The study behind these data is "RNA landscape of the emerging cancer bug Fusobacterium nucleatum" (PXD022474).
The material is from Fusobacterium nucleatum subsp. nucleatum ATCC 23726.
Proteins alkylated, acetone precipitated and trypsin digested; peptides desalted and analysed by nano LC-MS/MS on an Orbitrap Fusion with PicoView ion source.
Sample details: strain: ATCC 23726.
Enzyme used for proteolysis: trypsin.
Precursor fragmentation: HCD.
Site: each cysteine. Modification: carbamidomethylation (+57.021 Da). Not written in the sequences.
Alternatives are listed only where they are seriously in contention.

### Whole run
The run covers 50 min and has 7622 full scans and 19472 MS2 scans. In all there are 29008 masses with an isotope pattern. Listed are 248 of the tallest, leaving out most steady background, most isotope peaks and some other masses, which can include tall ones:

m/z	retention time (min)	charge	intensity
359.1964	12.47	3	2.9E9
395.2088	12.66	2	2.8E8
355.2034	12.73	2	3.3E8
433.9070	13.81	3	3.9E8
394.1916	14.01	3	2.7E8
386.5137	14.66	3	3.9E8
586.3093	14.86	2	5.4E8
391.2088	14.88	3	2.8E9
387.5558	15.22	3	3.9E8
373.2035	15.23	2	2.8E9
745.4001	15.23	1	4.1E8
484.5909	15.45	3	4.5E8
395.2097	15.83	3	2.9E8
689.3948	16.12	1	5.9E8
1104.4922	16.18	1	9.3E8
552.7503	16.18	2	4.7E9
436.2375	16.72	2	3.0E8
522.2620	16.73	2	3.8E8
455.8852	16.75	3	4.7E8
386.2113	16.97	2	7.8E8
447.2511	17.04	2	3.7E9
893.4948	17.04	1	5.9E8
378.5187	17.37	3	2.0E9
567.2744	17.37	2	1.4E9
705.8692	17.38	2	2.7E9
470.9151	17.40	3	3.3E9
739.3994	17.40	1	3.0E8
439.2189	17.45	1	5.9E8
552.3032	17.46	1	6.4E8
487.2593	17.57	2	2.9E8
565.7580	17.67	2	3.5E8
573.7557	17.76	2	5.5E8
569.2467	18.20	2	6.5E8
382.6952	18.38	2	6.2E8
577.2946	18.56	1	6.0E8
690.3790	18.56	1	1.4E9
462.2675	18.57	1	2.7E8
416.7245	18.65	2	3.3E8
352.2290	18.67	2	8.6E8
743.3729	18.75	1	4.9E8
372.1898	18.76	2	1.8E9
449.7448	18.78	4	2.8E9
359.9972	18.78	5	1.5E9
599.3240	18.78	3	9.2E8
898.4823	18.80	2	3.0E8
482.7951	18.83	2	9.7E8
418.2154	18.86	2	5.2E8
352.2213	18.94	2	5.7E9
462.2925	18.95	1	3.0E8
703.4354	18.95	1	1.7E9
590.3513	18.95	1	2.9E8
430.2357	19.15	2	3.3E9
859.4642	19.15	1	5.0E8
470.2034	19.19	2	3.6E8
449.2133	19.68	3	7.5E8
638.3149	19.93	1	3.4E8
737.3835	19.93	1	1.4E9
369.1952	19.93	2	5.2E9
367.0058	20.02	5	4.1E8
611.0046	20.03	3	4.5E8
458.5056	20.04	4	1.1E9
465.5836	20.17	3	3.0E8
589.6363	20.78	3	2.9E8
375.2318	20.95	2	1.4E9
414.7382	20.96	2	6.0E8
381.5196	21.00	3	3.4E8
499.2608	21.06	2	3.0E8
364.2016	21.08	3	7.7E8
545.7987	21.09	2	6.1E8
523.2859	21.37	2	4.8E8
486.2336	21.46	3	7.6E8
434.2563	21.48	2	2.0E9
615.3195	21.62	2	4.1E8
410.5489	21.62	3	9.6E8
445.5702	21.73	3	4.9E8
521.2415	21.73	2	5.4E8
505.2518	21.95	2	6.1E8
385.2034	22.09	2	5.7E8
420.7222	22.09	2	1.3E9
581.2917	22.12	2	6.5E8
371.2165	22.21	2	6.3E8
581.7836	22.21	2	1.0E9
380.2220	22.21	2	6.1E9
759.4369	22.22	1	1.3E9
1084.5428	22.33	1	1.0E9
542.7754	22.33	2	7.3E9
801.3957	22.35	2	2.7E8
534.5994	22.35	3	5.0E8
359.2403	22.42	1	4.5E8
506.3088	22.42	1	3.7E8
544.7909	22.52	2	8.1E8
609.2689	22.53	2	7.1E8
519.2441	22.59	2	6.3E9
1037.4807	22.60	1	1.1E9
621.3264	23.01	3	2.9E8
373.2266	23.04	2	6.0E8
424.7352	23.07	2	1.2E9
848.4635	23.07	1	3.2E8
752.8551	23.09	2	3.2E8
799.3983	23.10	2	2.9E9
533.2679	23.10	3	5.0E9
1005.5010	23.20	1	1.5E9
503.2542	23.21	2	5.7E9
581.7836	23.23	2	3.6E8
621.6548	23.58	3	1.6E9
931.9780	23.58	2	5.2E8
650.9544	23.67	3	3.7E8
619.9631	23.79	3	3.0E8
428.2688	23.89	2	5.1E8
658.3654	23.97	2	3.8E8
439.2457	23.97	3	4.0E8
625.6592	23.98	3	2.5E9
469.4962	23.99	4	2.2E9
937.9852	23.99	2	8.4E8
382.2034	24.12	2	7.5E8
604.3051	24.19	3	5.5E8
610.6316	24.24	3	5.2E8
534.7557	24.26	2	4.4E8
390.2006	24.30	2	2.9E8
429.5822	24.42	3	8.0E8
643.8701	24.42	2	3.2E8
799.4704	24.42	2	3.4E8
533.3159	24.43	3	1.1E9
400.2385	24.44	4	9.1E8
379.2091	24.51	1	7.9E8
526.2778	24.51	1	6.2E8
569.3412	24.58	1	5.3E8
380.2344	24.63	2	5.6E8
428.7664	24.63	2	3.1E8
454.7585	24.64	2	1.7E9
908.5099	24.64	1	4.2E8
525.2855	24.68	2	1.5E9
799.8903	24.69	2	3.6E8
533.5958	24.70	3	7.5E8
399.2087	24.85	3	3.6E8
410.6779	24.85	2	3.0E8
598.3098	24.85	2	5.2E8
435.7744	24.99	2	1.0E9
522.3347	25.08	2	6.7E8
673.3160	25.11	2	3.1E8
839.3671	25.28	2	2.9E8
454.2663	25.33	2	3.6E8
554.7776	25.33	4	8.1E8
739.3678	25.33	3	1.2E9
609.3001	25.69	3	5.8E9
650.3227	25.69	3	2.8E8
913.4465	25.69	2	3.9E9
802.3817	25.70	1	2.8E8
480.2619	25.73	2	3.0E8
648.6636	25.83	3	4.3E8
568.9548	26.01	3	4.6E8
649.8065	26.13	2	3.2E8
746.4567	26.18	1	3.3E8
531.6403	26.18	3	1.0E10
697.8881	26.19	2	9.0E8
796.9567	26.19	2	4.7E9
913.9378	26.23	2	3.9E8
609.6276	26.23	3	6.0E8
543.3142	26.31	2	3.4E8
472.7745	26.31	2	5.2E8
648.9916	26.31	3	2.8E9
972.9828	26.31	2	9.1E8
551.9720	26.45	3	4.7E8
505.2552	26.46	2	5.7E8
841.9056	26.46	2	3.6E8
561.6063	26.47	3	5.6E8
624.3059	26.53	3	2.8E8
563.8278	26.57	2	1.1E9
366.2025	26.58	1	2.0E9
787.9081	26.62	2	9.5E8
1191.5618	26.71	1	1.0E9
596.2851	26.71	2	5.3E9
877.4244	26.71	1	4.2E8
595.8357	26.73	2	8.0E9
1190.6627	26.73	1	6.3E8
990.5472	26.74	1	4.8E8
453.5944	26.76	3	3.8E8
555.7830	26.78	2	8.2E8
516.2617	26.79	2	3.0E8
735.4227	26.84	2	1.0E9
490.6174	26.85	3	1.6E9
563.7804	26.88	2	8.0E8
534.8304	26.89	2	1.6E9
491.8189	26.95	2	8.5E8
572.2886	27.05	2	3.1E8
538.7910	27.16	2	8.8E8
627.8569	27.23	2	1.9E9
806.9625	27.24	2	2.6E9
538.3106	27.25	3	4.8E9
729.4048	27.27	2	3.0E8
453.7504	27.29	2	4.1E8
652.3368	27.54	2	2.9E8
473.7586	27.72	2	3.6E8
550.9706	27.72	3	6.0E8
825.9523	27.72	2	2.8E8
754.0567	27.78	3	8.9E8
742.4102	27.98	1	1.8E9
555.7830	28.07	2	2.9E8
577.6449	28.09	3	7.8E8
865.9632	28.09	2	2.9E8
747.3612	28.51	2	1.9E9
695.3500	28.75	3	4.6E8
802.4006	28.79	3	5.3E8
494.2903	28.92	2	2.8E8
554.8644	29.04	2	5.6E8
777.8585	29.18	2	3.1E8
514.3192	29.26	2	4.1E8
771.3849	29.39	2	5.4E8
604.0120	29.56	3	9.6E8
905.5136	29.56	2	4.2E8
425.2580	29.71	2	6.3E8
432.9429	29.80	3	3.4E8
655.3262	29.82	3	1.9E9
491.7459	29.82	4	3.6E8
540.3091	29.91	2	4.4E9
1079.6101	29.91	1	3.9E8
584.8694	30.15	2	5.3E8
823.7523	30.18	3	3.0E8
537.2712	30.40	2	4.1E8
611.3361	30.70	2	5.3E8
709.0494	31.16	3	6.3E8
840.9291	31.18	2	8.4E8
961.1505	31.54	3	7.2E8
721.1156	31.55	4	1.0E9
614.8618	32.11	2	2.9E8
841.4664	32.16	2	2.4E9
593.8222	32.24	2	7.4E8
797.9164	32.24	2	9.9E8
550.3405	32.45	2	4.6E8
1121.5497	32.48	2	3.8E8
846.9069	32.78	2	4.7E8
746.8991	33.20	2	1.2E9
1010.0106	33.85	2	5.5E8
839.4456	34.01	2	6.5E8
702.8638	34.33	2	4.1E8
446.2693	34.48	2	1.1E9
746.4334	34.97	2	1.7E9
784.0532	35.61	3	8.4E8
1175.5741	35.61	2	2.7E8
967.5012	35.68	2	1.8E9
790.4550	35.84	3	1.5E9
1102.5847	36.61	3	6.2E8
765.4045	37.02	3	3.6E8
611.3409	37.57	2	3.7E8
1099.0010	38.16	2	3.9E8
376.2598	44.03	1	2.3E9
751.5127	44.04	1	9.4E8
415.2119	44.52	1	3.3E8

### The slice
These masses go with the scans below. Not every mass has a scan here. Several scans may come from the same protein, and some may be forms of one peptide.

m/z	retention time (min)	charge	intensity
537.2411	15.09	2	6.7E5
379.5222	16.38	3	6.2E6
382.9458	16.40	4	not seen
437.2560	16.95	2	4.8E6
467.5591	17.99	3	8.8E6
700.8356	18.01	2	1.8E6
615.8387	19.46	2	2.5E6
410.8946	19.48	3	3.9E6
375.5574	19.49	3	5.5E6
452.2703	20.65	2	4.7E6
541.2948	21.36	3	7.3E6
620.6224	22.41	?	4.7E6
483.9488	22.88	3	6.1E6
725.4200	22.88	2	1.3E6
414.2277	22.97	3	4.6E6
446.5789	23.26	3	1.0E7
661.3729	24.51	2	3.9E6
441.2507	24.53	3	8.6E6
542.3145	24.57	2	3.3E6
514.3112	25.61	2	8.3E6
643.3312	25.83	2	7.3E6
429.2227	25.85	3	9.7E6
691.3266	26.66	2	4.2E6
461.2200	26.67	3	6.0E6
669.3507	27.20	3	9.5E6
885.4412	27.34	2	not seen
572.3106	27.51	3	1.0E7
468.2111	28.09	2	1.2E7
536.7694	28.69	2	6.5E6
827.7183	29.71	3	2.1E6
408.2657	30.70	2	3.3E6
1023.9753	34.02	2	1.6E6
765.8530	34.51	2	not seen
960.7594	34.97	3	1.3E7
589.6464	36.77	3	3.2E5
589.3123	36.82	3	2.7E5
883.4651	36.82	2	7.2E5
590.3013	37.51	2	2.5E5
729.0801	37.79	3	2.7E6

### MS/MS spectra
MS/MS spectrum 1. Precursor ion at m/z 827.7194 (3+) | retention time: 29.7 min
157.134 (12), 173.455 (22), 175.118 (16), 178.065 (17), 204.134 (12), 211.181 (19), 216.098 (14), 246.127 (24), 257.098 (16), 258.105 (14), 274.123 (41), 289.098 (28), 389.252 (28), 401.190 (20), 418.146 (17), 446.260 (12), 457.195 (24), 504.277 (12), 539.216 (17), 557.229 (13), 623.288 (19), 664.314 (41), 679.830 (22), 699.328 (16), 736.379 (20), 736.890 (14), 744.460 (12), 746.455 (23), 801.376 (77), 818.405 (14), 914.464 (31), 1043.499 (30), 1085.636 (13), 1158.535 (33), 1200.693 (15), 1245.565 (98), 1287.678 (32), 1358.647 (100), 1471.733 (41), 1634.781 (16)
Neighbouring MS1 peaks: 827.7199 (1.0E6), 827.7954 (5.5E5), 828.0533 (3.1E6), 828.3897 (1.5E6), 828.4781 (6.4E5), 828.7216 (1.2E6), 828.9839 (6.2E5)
Annotated peaks:
175.12	y1 +R
389.25	y3 +LT
504.28	y4 +D
664.31	y5 +C
801.38	y6 +H
401.19	y6^2
914.46	y7 +I
1043.50	y8 +E
1158.54	y9 +D
1245.57	y10 +S
623.29	y10^2
1358.65	y11 +L
679.83	y11^2
1471.73	y12 +I
736.38	y12^2
1634.78	y13 +Y
274.12	b2 +IC
246.13	a2
216.10	TN internal
289.10	CQ internal
Possible peptides: {"ICQETNTYILSDEIHCDLTR": 0.99}

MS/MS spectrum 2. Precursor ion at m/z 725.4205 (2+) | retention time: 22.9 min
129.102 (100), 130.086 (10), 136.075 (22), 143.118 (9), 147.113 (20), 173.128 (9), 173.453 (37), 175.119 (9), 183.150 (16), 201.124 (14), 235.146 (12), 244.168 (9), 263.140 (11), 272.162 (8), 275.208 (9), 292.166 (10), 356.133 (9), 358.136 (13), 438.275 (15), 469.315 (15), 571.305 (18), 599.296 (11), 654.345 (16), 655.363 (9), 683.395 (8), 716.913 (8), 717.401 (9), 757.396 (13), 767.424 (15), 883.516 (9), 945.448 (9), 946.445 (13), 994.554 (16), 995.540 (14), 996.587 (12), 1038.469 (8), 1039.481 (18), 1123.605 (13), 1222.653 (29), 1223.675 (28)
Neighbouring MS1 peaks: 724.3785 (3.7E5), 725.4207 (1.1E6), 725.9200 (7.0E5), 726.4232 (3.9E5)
Annotated peaks:
147.11	y1 +K
275.21	y2 +K
438.28	y3 +Y
654.35	y5 +SE
767.42	y6 +I
994.55	y8 +NI
1123.61	y9 +E
1222.65	y10 +V
683.40	b6
883.52	b8 +IS
129.10	y1-H2O
130.09	y1-NH3
995.54	b9-NH3
716.91	p-NH3^2
136.08	imm Y
Possible peptides: {"KVVENIISEYKK": 0.99}

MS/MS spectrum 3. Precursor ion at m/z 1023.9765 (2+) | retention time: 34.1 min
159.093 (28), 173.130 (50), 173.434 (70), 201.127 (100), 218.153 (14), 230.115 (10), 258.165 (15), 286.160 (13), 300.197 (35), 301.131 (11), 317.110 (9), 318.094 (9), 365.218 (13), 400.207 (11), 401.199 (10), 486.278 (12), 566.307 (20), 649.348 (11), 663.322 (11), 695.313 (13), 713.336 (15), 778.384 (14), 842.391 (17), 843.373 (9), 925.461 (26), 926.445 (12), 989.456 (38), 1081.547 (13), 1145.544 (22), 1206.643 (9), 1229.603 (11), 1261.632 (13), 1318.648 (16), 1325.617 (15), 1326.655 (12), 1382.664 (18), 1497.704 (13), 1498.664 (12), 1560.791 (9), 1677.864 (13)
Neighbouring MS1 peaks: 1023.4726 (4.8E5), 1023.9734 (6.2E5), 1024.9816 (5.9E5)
Annotated peaks: none
Possible peptides: no reliable match

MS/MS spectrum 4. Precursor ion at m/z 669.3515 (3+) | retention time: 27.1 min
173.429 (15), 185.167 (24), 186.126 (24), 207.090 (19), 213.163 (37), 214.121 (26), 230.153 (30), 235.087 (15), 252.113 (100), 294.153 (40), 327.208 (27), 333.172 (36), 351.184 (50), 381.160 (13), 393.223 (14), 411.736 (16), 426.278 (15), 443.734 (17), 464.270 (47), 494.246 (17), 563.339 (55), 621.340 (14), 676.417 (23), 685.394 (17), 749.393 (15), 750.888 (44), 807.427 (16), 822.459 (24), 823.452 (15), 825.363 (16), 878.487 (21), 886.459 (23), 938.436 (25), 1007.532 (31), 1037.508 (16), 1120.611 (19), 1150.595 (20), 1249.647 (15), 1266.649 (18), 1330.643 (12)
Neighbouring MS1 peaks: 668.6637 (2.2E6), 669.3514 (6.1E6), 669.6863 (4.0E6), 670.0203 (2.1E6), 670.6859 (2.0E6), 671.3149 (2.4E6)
Annotated peaks:
294.15	y2 +M(ox)K
393.22	y3 +V
621.34	y5 +DI
749.39	y6 +Q
886.46	y7 +H
443.73	y7^2
1330.64	y11
252.11	b2 +HN
351.18	b3 +V
464.27	b4 +L
563.34	b5 +V
676.42	b6 +I
878.49	b8 +SD
1007.53	b9 +E
1120.61	b10 +I
750.89	b13^2 +HQD
807.43	b14^2 +I
230.15	y2-CH4SO
685.39	y6-CH4SO
822.46	y7-CH4SO
411.74	y7-CH4SO^2
1266.65	y11-CH4SO
235.09	b2-NH3
333.17	b3-H2O
185.17	VL-CO internal
186.13	NV-CO internal
213.16	VL internal
214.12	NV internal
327.21	NVL internal
381.16	HQD internal
426.28	NVLV internal
494.25	IHQD internal
Possible peptides: {"HNVLVISDEIHQDIVM(ox)K": 0.99}

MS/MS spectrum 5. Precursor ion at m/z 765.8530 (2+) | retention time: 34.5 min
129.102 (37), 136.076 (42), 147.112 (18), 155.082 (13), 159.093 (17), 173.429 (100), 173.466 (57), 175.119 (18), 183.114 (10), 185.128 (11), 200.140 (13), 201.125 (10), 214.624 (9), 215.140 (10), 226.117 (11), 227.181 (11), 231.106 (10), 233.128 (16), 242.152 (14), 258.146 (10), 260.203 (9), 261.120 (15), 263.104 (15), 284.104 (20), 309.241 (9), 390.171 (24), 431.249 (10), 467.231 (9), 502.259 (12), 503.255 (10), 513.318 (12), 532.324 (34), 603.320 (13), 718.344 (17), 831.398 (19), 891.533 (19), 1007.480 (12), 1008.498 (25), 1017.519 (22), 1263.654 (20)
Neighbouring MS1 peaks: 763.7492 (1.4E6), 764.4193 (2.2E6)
Annotated peaks: none
Possible peptides: no confident match

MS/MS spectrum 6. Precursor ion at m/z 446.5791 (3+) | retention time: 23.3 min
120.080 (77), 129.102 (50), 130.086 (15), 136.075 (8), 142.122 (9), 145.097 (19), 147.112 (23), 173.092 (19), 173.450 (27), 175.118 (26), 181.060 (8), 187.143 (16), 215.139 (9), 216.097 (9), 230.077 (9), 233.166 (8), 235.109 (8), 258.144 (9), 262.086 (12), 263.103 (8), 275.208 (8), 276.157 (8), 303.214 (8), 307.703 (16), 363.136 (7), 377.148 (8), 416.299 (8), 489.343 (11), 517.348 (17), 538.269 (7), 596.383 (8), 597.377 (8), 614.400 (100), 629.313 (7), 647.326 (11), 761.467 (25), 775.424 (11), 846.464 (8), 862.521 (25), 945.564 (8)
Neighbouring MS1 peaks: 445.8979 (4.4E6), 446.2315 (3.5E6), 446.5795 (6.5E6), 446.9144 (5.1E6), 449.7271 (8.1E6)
Annotated peaks:
175.12	y1 +R
303.21	y2 +K
416.30	y3 +I
517.35	y4 +T
614.40	y5 +P
307.70	y5^2
761.47	y6 +F
862.52	y7 +T
215.14	b2 +IT
596.38	y5-H2O
597.38	y5-NH3
187.14	a2
216.10	TN internal
262.09	NM(ox) internal
363.14	TNM(ox) internal
120.08	imm F
Possible peptides: {"ITNM(ox)TFPTIKR": 0.99}

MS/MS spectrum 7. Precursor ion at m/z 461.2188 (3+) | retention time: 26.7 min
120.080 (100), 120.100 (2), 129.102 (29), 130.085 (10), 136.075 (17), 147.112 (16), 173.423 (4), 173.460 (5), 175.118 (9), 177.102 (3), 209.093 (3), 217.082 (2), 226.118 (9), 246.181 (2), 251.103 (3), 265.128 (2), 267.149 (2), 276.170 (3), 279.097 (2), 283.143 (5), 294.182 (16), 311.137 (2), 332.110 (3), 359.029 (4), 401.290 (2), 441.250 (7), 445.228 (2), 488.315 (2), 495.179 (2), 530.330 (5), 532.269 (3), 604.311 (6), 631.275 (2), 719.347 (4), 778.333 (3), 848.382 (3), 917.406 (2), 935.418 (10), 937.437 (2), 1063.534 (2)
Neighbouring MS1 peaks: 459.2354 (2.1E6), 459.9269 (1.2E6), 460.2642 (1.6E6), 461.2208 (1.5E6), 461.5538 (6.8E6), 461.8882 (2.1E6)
Annotated peaks:
147.11	y1 +K
294.18	y2 +F
441.25	y3 +F
604.31	y4 +Y
719.35	y5 +D
848.38	y6 +E
935.42	y7 +S
532.27	y8^2 +K
778.33	b7
129.10	y1-H2O
130.09	y1-NH3
276.17	y2-H2O
917.41	y7-H2O
177.10	a2
217.08	SE internal
251.10	DY-CO internal
279.10	DY internal
283.14	YF-CO internal
311.14	YF internal
332.11	SED internal
120.08	imm F
136.08	imm Y
Possible peptides: {"FGNKSEDYFFK": 0.99}

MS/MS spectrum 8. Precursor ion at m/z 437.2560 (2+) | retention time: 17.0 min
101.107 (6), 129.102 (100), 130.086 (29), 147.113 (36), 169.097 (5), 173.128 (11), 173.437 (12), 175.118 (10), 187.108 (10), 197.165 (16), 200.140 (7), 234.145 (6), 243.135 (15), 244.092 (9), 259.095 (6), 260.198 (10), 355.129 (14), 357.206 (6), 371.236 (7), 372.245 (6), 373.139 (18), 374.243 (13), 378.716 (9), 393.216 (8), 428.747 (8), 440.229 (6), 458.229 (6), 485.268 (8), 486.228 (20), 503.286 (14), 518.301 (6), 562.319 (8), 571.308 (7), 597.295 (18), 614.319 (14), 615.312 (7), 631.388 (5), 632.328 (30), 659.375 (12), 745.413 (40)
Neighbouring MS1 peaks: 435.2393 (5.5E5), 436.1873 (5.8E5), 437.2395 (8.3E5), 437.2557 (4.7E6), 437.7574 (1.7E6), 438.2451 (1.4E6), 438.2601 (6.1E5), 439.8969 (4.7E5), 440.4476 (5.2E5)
Annotated peaks:
147.11	y1 +K
260.20	y2 +I
374.24	y3 +N
503.29	y4 +E
632.33	y5 +E
745.41	y6 +L
371.24	b3 +KLE
614.32	b5 +EN
129.10	y1-H2O
130.09	y1-NH3
485.27	y4-H2O
597.30	b5-NH3
101.11	a1
428.75	p-NH3^2
243.14	LE internal
244.09	EN internal
259.10	EE internal
355.13	EEN-H2O internal
373.14	EEN internal
Possible peptides: {"KLEENIK": 0.99}

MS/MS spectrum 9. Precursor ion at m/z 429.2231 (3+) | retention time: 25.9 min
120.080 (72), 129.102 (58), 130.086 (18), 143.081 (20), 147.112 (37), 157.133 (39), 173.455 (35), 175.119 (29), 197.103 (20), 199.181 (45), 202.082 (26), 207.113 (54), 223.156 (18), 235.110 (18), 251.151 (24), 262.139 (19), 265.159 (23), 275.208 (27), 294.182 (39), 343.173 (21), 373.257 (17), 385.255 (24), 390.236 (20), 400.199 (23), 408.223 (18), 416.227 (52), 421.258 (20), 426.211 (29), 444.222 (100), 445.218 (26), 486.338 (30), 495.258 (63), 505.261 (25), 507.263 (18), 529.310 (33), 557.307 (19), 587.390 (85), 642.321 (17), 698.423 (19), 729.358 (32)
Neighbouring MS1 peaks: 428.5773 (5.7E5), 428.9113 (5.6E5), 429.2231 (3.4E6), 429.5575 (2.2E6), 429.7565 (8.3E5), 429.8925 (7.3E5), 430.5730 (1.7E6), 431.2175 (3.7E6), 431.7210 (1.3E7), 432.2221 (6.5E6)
Annotated peaks:
147.11	y1 +K
294.18	y2 +F
408.22	y3 +N
495.26	y4 +S
642.32	y5 +F
729.36	y6 +S
343.17	b3 +GRE
444.22	b4 +T
557.31	b5 +I
129.10	y1-H2O
130.09	y1-NH3
197.10	b2-NH3
426.21	b4-H2O
416.23	a4
529.31	a5
120.08	imm F
Possible peptides: {"GRETISFSNFK": 0.99}

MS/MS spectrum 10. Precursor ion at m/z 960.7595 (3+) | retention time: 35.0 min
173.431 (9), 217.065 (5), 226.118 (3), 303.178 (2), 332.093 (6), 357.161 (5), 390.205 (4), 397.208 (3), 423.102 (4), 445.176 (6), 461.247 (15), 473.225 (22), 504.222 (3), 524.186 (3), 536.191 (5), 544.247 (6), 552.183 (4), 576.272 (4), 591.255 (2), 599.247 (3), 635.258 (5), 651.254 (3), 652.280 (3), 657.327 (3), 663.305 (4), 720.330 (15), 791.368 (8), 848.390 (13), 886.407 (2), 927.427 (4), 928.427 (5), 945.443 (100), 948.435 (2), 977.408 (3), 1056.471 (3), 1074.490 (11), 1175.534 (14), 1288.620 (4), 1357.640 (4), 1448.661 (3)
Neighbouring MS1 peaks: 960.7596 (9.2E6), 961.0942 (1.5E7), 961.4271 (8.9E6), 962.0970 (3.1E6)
Annotated peaks: none
Possible peptides: not identified

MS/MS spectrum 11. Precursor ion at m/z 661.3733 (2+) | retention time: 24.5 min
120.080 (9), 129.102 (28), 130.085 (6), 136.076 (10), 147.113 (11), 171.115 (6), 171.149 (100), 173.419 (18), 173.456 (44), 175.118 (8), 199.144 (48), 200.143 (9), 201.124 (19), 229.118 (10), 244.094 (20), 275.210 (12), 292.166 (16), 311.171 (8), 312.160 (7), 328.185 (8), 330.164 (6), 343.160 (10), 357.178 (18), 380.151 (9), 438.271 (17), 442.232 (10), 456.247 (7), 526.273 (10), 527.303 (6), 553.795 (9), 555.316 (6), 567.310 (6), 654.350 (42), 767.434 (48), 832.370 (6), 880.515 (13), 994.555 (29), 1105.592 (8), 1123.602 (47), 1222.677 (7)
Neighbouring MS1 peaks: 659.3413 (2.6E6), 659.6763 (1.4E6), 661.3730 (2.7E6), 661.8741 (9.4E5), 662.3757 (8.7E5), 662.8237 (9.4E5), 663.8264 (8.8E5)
Against scan 2, the neutral mass is about 128.09 Da lighter. Shared peaks include scan 2's y1, y2, y3, y5, y6, y8, y9 and y10.
Annotated peaks:
147.11	y1 +K
275.21	y2 +K
438.27	y3 +Y
567.31	y4 +E
654.35	y5 +S
767.43	y6 +I
880.52	y7 +I
994.56	y8 +N
1123.60	y9 +E
1222.68	y10 +V
199.14	b2 +VV
328.19	b3 +E
442.23	b4 +N
555.32	b5 +I
129.10	y1-H2O
130.09	y1-NH3
1105.59	y9-H2O
553.80	y9-NH3^2
171.15	a2
201.12	IS internal
229.12	VE internal
244.09	EN internal
292.17	YK internal
330.16	ISE internal
343.16	VEN internal
357.18	ENI internal
456.25	VENI internal
136.08	imm Y
Possible peptides: {"VVENIISEYKK": 0.99}

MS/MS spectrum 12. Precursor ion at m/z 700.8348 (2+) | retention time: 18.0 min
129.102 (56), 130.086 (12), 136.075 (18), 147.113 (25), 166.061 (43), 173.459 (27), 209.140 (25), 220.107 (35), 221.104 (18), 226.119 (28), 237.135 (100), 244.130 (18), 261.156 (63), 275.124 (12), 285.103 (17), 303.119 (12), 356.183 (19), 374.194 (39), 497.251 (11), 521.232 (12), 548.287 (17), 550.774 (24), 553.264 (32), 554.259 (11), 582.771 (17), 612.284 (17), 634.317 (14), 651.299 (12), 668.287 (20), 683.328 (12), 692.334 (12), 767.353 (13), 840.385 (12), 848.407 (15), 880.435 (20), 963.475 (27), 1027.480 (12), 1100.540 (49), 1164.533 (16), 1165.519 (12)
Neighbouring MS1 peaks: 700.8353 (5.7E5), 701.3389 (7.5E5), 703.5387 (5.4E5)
Annotated peaks:
147.11	y1 +K
261.16	y2 +N
553.26	y4 +YE
668.29	y5 +D
767.35	y6 +V
880.44	y7 +I
1027.48	y8 +M(ox)
1164.53	y9 +H
582.77	y9^2
651.30	y10^2 +H
237.14	b2 +VH
374.19	b3 +H
521.23	b4 +M(ox)
634.32	b5 +I
848.41	b7 +VD
129.10	y1-H2O
130.09	y1-NH3
244.13	y2-NH3
963.48	y8-CH4SO
1100.54	y9-CH4SO
550.77	y9-CH4SO^2
356.18	b3-H2O
209.14	a2
275.12	HH internal
285.10	HM(ox) internal
497.25	HM(ox)IV internal
136.08	imm Y
Possible peptides: {"VHHM(ox)IVDYENK": 0.99}

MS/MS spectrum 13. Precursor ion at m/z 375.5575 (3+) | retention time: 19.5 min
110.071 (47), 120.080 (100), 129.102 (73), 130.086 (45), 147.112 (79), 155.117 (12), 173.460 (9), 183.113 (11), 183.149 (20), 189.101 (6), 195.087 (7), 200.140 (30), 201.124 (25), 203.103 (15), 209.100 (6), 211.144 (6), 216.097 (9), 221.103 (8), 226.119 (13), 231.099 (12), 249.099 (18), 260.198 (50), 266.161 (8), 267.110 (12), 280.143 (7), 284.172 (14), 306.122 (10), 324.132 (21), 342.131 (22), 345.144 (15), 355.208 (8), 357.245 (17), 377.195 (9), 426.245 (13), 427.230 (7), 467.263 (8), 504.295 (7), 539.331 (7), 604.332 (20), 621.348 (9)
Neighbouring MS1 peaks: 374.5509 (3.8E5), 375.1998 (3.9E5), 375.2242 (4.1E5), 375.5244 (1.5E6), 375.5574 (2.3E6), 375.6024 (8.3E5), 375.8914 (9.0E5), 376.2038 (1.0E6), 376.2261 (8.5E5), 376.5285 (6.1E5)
Annotated peaks:
147.11	y1 +K
260.20	y2 +I
357.25	y3 +P
621.35	b5
129.10	y1-H2O
130.09	y1-NH3
226.12	b2-NH3
467.26	b4-NH3
604.33	b5-NH3
183.15	PI-CO internal
211.14	PI internal
110.07	imm H
120.08	imm F
Possible peptides: {"KNIQHFPIK": 0.95}

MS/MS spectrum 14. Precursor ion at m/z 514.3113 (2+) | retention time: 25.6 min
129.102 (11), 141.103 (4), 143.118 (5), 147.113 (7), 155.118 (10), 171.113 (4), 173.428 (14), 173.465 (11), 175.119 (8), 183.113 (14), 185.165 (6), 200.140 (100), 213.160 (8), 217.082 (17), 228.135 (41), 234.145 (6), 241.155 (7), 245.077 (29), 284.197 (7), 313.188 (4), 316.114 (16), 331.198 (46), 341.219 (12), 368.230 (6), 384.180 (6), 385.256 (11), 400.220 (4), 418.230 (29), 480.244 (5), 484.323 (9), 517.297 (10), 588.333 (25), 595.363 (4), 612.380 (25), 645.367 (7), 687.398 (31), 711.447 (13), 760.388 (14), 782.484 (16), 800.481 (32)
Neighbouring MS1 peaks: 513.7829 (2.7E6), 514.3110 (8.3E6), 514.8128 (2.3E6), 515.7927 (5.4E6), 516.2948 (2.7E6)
Annotated peaks:
147.11	y1 +K
234.15	y2 +S
331.20	y3 +P
418.23	y4 +S
517.30	y5 +V
588.33	y6 +A
687.40	y7 +V
800.48	y8 +I
228.14	b2 +NI
341.22	b3 +I
129.10	y1-H2O
313.19	y3-H2O
400.22	y4-H2O
782.48	y8-H2O
200.14	a2
143.12	VA-CO internal
171.11	VA internal
185.17	IV-CO internal
213.16	IV internal
284.20	IVA internal
Possible peptides: {"NIIVAVSPSK": 0.99}

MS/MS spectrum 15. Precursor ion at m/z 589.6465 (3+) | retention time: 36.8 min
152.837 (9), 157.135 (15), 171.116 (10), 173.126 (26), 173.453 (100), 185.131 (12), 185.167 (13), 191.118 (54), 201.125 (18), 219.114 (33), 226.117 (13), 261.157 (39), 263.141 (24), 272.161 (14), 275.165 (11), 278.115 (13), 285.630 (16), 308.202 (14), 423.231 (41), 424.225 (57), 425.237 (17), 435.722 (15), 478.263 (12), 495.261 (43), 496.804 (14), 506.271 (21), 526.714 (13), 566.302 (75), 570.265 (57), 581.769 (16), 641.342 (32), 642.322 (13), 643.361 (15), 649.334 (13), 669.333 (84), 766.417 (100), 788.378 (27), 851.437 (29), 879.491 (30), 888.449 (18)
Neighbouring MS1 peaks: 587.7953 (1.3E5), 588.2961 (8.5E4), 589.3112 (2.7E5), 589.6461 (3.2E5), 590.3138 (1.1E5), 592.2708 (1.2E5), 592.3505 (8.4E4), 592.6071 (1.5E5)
Annotated peaks:
261.16	y2 +NK
424.23	y3 +Y
495.26	y4 +A
566.30	y5 +A
766.42	y7 +SI
879.49	y8 +L
219.11	b2 +FA
641.34	b6
788.38	b7 +M(ox)
191.12	a2
157.14	IA-CO internal
185.13	IA internal
201.13	LS internal
272.16	SIA internal
278.12	YN internal
308.20	PPL internal
423.23	PPLD internal
570.27	PPLDM(ox) internal
669.33	PPLDM(ox)V internal
Possible peptides: {"FAPPLDM(ox)VLSIAAYNK isolated at M+1": 0.98}

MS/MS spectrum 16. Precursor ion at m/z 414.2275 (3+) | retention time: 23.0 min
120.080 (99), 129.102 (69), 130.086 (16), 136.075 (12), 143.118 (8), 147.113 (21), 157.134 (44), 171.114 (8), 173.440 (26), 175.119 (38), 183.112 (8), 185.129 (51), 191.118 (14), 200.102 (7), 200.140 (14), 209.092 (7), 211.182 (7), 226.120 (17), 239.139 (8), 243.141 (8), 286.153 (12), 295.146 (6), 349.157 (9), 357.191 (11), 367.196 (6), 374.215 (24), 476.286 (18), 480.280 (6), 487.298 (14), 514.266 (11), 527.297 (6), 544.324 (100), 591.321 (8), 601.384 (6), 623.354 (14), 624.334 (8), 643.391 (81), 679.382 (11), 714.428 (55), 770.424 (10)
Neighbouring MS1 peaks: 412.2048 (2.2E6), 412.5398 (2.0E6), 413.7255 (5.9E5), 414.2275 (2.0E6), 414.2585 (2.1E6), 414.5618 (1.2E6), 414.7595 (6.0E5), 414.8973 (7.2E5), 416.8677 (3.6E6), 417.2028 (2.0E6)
Annotated peaks:
147.11	y1 +K
476.29	y4 +SNK
623.35	y5 +F
770.42	y6 +F
129.10	y1-H2O
130.09	y1-NH3
200.14	a2
120.08	imm F
Possible peptides: {"NLDKFFSNKK": 0.90}

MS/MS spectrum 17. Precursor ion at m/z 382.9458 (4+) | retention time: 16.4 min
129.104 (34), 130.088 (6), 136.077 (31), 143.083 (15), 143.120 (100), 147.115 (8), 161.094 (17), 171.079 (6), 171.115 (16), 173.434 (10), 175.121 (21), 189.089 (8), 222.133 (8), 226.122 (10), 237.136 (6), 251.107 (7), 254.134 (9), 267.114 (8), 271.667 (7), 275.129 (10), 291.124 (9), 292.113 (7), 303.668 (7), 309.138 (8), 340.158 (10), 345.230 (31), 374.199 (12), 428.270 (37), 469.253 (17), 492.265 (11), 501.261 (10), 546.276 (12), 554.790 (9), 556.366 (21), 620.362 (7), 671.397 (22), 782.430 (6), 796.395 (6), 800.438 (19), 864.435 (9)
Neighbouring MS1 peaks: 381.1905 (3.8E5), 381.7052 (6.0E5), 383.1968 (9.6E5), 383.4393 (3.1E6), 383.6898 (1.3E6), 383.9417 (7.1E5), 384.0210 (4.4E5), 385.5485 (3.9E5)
Compared with scan 12, this peptide measures about 128.10 Da heavier. Recurring here: scan 12's b2, b3 and y1. Moved by the same mass: that scan's y5 to 796.40 (y6 here).
Annotated peaks:
147.12	y1 +K
796.40	y6
237.14	b2 +VH
374.20	b3 +H
129.10	y1-H2O
130.09	y1-NH3
136.08	imm Y
Possible peptides: {"VHHM(ox)IVDYENKK": 0.90}
Probable co-eluting peptide: GLSTGNHEDKM(ox)GIR (4+), giving b2 171.12, y1 175.12, y3 345.23, y4 492.27, y5 620.36, y7 864.44

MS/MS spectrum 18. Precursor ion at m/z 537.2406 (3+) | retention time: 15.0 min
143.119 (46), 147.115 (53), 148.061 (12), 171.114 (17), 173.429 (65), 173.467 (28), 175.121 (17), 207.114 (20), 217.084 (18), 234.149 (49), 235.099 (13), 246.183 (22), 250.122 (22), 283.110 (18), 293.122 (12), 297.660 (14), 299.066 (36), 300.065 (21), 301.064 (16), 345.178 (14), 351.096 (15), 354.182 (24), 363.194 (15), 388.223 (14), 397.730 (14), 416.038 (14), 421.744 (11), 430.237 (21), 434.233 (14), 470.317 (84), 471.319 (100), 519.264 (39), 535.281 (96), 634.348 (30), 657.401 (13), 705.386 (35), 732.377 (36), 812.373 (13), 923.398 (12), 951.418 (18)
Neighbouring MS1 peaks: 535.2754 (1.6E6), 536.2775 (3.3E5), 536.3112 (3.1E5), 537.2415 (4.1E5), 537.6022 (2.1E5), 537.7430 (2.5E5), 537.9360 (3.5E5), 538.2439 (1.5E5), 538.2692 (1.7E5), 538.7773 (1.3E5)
Annotated peaks: none
Possible peptides: not identified

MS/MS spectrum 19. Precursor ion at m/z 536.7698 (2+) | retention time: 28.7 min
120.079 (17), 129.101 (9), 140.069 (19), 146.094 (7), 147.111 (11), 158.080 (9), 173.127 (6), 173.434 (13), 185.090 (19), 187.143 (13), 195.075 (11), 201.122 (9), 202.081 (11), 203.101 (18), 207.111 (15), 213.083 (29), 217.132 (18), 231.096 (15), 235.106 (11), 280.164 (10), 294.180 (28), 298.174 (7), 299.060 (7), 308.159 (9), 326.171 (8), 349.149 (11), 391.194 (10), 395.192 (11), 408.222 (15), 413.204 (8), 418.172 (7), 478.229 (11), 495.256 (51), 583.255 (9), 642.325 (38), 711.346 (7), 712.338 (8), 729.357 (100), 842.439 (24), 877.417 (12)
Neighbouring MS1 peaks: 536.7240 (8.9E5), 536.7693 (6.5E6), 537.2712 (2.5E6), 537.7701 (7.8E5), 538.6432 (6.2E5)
Against scan 9, this peptide measures about 213.12 Da lighter. Recurring here: that scan's y1, y2, y3, y4, y5 and y6. Moved by the same mass: scan 9's b4 to 231.10 (b2 here).
Annotated peaks:
147.11	y1 +K
294.18	y2 +F
408.22	y3 +N
495.26	y4 +S
642.33	y5 +F
729.36	y6 +S
842.44	y7 +I
231.10	b2 +ET
129.10	y1-H2O
391.19	y3-NH3
478.23	y4-NH3
711.35	y6-H2O
712.34	y6-NH3
326.17	b3-H2O
413.20	b4-H2O
203.10	a2
173.13	IS-CO internal
201.12	IS internal
202.08	SN internal
207.11	SF-CO internal
235.11	SF internal
349.15	FSN internal
120.08	imm F
Possible peptides: {"ETISFSNFK": 0.99}

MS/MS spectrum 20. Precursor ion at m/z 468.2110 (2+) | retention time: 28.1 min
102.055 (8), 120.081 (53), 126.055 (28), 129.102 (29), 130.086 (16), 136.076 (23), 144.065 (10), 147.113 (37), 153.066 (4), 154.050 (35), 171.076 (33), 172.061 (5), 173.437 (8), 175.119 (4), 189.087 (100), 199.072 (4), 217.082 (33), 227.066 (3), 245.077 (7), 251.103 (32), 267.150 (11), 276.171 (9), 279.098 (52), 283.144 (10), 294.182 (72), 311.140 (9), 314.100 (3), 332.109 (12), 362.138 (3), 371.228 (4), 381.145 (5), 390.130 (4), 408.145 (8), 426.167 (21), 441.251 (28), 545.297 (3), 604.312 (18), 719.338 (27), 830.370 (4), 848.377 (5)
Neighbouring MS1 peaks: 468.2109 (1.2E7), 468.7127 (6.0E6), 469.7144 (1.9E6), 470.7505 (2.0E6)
Relative to scan 7, this peptide measures about 446.23 Da lighter. The peaks in common include scan 7's y1, y2, y3, y4, y5 and y6. Shifted by that mass: scan 7's b7 to 332.11 (b3 here).
Annotated peaks:
147.11	y1 +K
294.18	y2 +F
441.25	y3 +F
604.31	y4 +Y
719.34	y5 +D
848.38	y6 +E
217.08	b2 +SE
332.11	b3 +D
129.10	y1-H2O
130.09	y1-NH3
276.17	y2-H2O
830.37	y6-H2O
199.07	b2-H2O
314.10	b3-H2O
189.09	a2
227.07	ED-H2O internal
245.08	ED internal
251.10	DY-CO internal
279.10	DY internal
283.14	YF-CO internal
311.14	YF internal
426.17	DYF internal
102.06	imm E
120.08	imm F
136.08	imm Y
Possible peptides: {"SEDYFFK": 0.99}

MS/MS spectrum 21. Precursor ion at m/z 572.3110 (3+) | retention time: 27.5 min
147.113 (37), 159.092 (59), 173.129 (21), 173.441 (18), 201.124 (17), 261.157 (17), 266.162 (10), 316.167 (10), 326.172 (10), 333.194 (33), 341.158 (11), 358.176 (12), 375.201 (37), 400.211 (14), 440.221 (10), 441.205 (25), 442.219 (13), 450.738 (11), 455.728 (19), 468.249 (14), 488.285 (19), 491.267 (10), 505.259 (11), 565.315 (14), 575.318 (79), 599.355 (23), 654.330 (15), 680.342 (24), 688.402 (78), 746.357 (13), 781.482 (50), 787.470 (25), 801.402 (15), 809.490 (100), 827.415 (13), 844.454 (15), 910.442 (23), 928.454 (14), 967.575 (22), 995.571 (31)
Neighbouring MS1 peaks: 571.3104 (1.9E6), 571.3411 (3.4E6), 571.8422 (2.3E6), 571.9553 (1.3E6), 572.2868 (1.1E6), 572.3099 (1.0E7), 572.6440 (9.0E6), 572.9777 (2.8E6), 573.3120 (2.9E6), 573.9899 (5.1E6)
Annotated peaks:
147.11	y1 +K
261.16	y2 +N
375.20	y3 +N
488.29	y4 +I
575.32	y5 +S
688.40	y6 +I
787.47	y7 +V
266.16	b2 +HK
565.32	b5 +DLA
680.34	b6 +D
827.42	b7 +F
928.45	b8 +T
358.18	y3-NH3
910.44	b8-H2O
455.73	b8-H2O^2
505.26	b9-H2O^2
173.13	TV-CO internal
201.12	TV internal
Possible peptides: {"HKDLADFTVISINNK": 0.99}

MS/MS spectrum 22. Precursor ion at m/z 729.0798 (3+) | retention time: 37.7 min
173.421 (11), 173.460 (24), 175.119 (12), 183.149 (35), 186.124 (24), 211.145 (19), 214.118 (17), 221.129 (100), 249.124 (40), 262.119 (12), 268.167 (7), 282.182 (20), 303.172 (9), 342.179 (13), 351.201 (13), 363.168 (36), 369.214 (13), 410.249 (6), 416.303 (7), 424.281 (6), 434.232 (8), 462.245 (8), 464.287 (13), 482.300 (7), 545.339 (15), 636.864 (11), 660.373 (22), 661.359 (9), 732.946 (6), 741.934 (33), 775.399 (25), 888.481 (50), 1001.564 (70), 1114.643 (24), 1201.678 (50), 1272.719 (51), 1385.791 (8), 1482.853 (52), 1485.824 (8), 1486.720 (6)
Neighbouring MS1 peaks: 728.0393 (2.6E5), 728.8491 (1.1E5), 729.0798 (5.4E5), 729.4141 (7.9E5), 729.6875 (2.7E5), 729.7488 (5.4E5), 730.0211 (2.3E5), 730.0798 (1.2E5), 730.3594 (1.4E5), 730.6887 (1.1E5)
Annotated peaks:
175.12	y1 +R
416.30	y3 +KL
545.34	y4 +E
660.37	y5 +D
775.40	y6 +D
888.48	y7 +I
1001.56	y8 +I
1114.64	y9 +I
1201.68	y10 +S
1272.72	y11 +A
636.86	y11^2
1385.79	y12 +I
1482.85	y13 +P
741.93	y13^2
249.12	b2 +TF
363.17	b3 +N
221.13	a2
183.15	LP-CO internal
186.12	NV-CO internal
211.15	LP internal
214.12	NV internal
262.12	FN internal
268.17	GLP internal
282.18	PIA internal
342.18	NVAG internal
369.21	PIAS internal
482.30	PIASI internal
Possible peptides: {"TFNVAGLPIASIIIDDEKLR": 0.99}

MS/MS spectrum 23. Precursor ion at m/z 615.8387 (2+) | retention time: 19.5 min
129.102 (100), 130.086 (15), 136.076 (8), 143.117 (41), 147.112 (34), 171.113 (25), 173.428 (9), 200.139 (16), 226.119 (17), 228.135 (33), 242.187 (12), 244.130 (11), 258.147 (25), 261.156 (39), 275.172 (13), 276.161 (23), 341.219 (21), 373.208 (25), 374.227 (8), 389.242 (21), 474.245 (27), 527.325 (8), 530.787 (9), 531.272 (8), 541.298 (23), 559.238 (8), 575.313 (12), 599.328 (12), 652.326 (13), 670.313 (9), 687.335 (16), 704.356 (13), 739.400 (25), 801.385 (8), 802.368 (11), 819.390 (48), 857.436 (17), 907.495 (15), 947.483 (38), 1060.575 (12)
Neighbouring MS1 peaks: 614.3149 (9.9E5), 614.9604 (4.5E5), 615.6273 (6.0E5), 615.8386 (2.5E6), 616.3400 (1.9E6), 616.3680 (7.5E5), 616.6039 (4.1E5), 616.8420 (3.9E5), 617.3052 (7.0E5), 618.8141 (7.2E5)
Annotated peaks:
147.11	y1 +K
261.16	y2 +N
575.31	y5 +SNI
704.36	y6 +E
819.39	y7 +D
947.48	y8 +K
474.25	y8^2
1060.58	y9 +I
530.79	y9^2
171.11	b2 +GI
527.33	b5 +IKD
857.44	b8 +ESN
129.10	y1-H2O
130.09	y1-NH3
244.13	y2-NH3
687.34	y6-NH3
801.39	y7-H2O
802.37	y7-NH3
143.12	a2
200.14	NI-CO internal
228.14	NI internal
242.19	IK internal
Possible peptides: {"GIIKDESNINK": 0.99}

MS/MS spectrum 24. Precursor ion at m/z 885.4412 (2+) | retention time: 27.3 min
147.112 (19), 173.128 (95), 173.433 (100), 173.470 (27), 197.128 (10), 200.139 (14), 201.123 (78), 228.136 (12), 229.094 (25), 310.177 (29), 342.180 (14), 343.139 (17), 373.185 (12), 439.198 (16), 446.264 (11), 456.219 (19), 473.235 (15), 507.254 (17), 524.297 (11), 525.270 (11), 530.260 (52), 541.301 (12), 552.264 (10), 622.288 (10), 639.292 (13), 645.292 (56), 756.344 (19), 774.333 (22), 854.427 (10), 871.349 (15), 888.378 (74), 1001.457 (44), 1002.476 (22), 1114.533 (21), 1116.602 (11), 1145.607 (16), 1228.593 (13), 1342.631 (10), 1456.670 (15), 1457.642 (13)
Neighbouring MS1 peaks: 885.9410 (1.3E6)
Annotated peaks:
147.11	y1 +K
310.18	y2 +Y
473.24	y3 +Y
530.26	y4 +G
645.29	y5 +N(deam)
774.33	y6 +E
888.38	y7 +N
1001.46	y8 +I
1114.53	y9 +L
1228.59	y10 +N
1342.63	y11 +N
1456.67	y12 +N
201.12	b2 +TV
456.22	y3-NH3
871.35	y7-NH3
525.27	b5-NH3
173.13	a2
200.14	IN-CO internal
228.14	IN internal
229.09	NN internal
342.18	INN internal
343.14	NNN internal
Possible peptides: {"TVINNNLINEN(deam)GYYK": 0.99}

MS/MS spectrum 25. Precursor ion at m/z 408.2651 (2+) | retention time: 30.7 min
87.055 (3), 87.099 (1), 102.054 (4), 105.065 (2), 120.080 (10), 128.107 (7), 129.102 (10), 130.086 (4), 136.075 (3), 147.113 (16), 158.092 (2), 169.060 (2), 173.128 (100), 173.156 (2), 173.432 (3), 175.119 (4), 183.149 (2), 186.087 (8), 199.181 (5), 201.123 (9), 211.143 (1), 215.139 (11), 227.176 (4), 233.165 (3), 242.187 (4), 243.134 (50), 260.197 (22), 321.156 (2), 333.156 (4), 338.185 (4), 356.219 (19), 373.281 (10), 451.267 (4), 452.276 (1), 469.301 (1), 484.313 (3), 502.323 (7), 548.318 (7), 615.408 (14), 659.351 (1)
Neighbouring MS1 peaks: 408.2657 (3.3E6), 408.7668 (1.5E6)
Annotated peaks:
147.11	y1 +K
260.20	y2 +L
373.28	y3 +I
502.32	y4 +E
615.41	y5 +I
201.12	b2 +SI
129.10	y1-H2O
130.09	y1-NH3
242.19	y2-H2O
484.31	y4-H2O
173.13	a2
199.18	II-CO internal
215.14	IE-CO internal
227.18	II internal
243.13	IE internal
356.22	IIE internal
469.30	IIEI internal
102.05	imm E
Possible peptides: {"SIIEILK": 0.85, "TVLELLK": 0.05}
Another sequence also explains some of the peaks.

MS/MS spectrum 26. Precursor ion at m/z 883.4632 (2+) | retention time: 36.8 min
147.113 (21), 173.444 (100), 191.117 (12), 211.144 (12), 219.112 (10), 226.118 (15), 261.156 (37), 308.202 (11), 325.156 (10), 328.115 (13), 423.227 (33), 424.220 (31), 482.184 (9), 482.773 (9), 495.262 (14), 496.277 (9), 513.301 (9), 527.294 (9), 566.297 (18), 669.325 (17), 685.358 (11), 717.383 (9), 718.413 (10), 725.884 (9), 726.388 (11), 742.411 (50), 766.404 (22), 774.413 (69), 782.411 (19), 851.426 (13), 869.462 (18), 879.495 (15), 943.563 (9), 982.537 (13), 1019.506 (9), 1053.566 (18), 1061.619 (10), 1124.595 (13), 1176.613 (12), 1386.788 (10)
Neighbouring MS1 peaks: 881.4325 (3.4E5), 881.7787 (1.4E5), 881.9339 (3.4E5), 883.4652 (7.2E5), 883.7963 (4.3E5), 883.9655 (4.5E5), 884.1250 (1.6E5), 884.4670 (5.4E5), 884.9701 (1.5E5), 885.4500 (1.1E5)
Annotated peaks:
147.11	y1 +K
261.16	y2 +N
424.22	y3 +Y
495.26	y4 +A
566.30	y5 +A
766.40	y7 +SI
879.50	y8 +L
725.88	y13^2
774.41	y14^2 +P
219.11	b2 +FA
717.38	y13-NH3^2
742.41	y14-CH4SO^2
191.12	a2
423.23	PPLD internal
669.33	PPLDM(ox)V internal
685.36	PLDM(ox)VL internal
726.39	y13^2 iso1
Possible peptides: {"FAPPLDM(ox)VLSIAAYNK": 0.99}

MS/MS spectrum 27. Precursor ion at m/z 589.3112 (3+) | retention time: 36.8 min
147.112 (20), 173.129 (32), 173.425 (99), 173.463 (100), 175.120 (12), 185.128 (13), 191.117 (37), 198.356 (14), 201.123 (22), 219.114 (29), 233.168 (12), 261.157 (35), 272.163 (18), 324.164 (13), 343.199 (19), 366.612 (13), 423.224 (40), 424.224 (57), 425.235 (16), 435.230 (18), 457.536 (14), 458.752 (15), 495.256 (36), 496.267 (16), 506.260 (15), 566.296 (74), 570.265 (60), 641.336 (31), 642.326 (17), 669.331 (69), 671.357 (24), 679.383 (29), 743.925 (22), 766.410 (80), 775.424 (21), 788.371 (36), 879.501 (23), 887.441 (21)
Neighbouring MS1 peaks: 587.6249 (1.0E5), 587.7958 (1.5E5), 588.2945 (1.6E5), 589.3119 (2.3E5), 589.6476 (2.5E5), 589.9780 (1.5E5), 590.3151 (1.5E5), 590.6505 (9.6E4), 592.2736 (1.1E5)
The same neutral mass as scan 26, at another charge and at about the same time. Shared peaks include scan 26's b2, y1, y2, y3, y4, y5, y7 and y8.
Annotated peaks:
147.11	y1 +K
261.16	y2 +N
424.22	y3 +Y
495.26	y4 +A
566.30	y5 +A
679.38	y6 +I
766.41	y7 +S
879.50	y8 +L
219.11	b2 +FA
641.34	b6
788.37	b7 +M(ox)
887.44	b8 +V
191.12	a2
173.13	LS-CO internal
185.13	IA internal
201.12	LS internal
272.16	SIA internal
343.20	SIAA internal
423.22	PPLD internal
570.27	PPLDM(ox) internal
669.33	PPLDM(ox)V internal
Possible peptides: {"FAPPLDM(ox)VLSIAAYNK": 0.99}

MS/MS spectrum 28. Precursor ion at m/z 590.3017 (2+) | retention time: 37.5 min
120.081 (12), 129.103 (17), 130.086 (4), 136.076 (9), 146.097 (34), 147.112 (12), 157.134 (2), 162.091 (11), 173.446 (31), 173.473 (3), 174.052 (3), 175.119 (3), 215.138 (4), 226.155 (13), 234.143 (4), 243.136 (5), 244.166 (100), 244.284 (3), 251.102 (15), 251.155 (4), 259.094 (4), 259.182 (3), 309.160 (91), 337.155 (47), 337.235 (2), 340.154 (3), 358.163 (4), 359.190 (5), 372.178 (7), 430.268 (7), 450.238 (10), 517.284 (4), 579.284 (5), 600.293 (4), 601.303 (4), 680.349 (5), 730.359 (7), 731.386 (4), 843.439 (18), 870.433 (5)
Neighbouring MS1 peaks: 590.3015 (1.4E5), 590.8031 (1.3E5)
Annotated peaks:
147.11	y1 +K
244.17	y2 +P
359.19	y3 +D
730.36	y6 +EEI
843.44	y7 +I
337.16	b2 +(+26)-YF
450.24	b3 +I
579.28	b4 +E
129.10	y1-H2O
130.09	y1-NH3
226.16	y2-H2O
162.09	a1
309.16	a2
259.09	EE internal
358.16	EID internal
372.18	IEE internal
120.08	imm F
136.08	imm Y
Possible peptides: {"(+26)-YFIEEIDPK": 0.85, "something else": 0.15}

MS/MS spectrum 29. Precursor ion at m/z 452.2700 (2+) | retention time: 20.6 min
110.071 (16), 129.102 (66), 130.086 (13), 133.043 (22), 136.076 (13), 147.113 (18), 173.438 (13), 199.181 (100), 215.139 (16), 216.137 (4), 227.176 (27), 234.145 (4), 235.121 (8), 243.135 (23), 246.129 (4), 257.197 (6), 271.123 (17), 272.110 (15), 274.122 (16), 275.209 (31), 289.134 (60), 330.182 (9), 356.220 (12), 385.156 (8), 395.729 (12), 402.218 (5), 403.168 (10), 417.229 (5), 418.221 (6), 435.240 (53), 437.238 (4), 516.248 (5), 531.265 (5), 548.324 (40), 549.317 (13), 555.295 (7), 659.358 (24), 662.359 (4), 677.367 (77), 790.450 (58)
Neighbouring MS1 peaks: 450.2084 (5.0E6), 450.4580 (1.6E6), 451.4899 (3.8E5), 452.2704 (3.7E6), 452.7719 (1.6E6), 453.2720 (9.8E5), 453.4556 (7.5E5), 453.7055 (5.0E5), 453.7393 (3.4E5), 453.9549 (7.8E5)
Annotated peaks:
147.11	y1 +K
275.21	y2 +K
435.24	y3 +C
548.32	y4 +I
677.37	y5 +E
790.45	y6 +L
395.73	y6^2
227.18	b2 +IL
356.22	b3 +E
129.10	y1-H2O
130.09	y1-NH3
257.20	y2-H2O
417.23	y3-H2O
659.36	y5-H2O
330.18	y5-H2O^2
199.18	a2
215.14	LE-CO internal
243.14	LE internal
246.13	IC-CO internal
274.12	IC internal
289.13	CK internal
385.16	EIC-H2O internal
402.22	ICK internal
403.17	EIC internal
516.25	LEIC internal
531.27	EICK internal
133.04	imm C(cam)
Possible peptides: {"ILEICKK": 0.99}

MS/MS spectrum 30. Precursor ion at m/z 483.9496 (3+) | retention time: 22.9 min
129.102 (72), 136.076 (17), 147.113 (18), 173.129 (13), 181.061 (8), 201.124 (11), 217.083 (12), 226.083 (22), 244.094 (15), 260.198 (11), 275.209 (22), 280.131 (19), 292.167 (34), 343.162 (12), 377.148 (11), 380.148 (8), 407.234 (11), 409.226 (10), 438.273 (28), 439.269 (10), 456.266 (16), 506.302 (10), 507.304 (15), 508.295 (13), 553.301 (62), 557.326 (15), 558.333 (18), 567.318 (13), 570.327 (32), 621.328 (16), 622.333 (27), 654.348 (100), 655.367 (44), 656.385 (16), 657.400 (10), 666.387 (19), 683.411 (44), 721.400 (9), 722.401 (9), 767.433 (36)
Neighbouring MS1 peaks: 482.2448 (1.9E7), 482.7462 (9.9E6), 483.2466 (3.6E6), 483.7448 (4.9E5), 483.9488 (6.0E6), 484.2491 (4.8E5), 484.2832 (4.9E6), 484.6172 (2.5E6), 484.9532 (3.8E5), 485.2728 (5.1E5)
Same neutral mass as scan 2, at another charge and at about the same time. The peaks in common include scan 2's b6, y1, y2, y3, y5 and y6.
Annotated peaks:
147.11	y1 +K
275.21	y2 +K
438.27	y3 +Y
567.32	y4 +E
654.35	y5 +S
767.43	y6 +I
570.33	b5
683.41	b6 +I
129.10	y1-H2O
553.30	b5-NH3
666.39	b6-NH3
173.13	IS-CO internal
201.12	IS internal
217.08	SE internal
226.08	EN-H2O internal
244.09	EN internal
292.17	YK internal
343.16	VEN internal
380.15	SEY internal
136.08	imm Y
Possible peptides: {"KVVENIISEYKK": 0.99}

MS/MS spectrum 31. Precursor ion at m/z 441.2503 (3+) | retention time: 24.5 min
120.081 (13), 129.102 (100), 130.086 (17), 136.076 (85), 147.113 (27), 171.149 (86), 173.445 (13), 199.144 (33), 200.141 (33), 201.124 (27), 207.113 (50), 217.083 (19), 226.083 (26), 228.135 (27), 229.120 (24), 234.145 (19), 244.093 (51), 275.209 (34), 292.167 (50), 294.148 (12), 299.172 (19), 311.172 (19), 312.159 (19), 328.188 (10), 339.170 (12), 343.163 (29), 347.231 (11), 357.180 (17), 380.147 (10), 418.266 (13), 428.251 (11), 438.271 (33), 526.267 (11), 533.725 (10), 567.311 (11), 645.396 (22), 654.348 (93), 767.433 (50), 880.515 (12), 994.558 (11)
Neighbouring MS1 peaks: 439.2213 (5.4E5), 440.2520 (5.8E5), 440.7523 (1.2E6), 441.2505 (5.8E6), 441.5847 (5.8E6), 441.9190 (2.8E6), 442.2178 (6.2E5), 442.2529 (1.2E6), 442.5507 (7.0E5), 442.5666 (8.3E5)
The same neutral mass as scan 11, at another charge and at about the same time. The peaks in common include scan 11's y1, y2, y3, y4, y5, y6, y7 and y8.
Annotated peaks:
147.11	y1 +K
275.21	y2 +K
438.27	y3 +Y
567.31	y4 +E
654.35	y5 +S
767.43	y6 +I
880.52	y7 +I
994.56	y8 +N
199.14	b2 +VV
328.19	b3 +E
129.10	y1-H2O
130.09	y1-NH3
171.15	a2
200.14	NI-CO internal
201.12	IS internal
217.08	SE internal
226.08	EN-H2O internal
228.14	NI internal
229.12	VE internal
244.09	EN internal
292.17	YK internal
343.16	VEN internal
357.18	ENI internal
380.15	SEY internal
428.25	NIIS internal
136.08	imm Y
Possible peptides: {"VVENIISEYKK": 0.99}

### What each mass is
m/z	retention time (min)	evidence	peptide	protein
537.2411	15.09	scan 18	unknown	-
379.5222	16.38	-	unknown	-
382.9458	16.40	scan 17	VHHM(ox)IVDYENKK	xylR
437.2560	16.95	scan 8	KLEENIK	xylR
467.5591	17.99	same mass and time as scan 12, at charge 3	VHHM(ox)IVDYENK	xylR
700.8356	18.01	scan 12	VHHM(ox)IVDYENK	xylR
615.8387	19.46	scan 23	GIIKDESNINK	recF
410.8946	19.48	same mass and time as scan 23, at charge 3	GIIKDESNINK	recF
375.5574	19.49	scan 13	KNIQHFPIK	malY
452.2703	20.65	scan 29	ILEICKK	hly
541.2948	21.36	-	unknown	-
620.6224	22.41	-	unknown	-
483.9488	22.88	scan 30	KVVENIISEYKK	hly
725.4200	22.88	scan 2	KVVENIISEYKK	hly
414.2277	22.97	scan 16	NLDKFFSNKK	xylR
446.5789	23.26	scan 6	ITNM(ox)TFPTIKR	xylR
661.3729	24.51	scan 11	VVENIISEYKK	hly
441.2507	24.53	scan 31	VVENIISEYKK	hly
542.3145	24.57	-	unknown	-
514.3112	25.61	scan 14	NIIVAVSPSK	malY
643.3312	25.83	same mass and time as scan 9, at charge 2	GRETISFSNFK	xylR
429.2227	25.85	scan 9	GRETISFSNFK	xylR
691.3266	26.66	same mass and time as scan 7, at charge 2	FGNKSEDYFFK	xylR
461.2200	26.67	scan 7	FGNKSEDYFFK	xylR
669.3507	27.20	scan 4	HNVLVISDEIHQDIVM(ox)K	hly
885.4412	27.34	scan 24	TVINNNLINEN(deam)GYYK	malY
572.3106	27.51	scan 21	HKDLADFTVISINNK	xylR
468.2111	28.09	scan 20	SEDYFFK	xylR
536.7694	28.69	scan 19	ETISFSNFK	xylR
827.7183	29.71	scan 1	ICQETNTYILSDEIHCDLTR	malY
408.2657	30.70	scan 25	SIIEILK	-
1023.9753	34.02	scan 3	unknown	-
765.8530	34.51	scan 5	unknown	-
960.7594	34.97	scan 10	unknown	-
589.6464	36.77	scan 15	FAPPLDM(ox)VLSIAAYNK isolated at M+1	malY
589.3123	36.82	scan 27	FAPPLDM(ox)VLSIAAYNK	malY
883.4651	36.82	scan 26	FAPPLDM(ox)VLSIAAYNK	malY
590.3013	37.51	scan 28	(+26)-YFIEEIDPK	xylR
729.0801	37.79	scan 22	TFNVAGLPIASIIIDDEKLR	malY

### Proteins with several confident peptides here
- Scans 1, 13, 14, 15, 22, 24, 26 and 27: 6 peptides of cysteine-S-conjugate beta-lyase (malY, D5RBJ3). These scans cover residues 137-151, 193-221, 228-257 and 272-287 of its 398 residues.
- Scans 2, 4, 11, 29, 30 and 31: 4 peptides of cysteine-S-conjugate beta-lyase (hly, D5RAN2). These scans cover residues 190-213 and 382-393 of its 398 residues.
- Scans 6, 7, 8, 9, 12, 16, 17, 19, 20, 21 and 28: 11 peptides of ROK family protein (xylR, D5RDU4). These scans cover residues 77-87, 168-176, 214-220, 242-256, 265-275, 279-290, 314-323 and 388-398 of its 416 residues.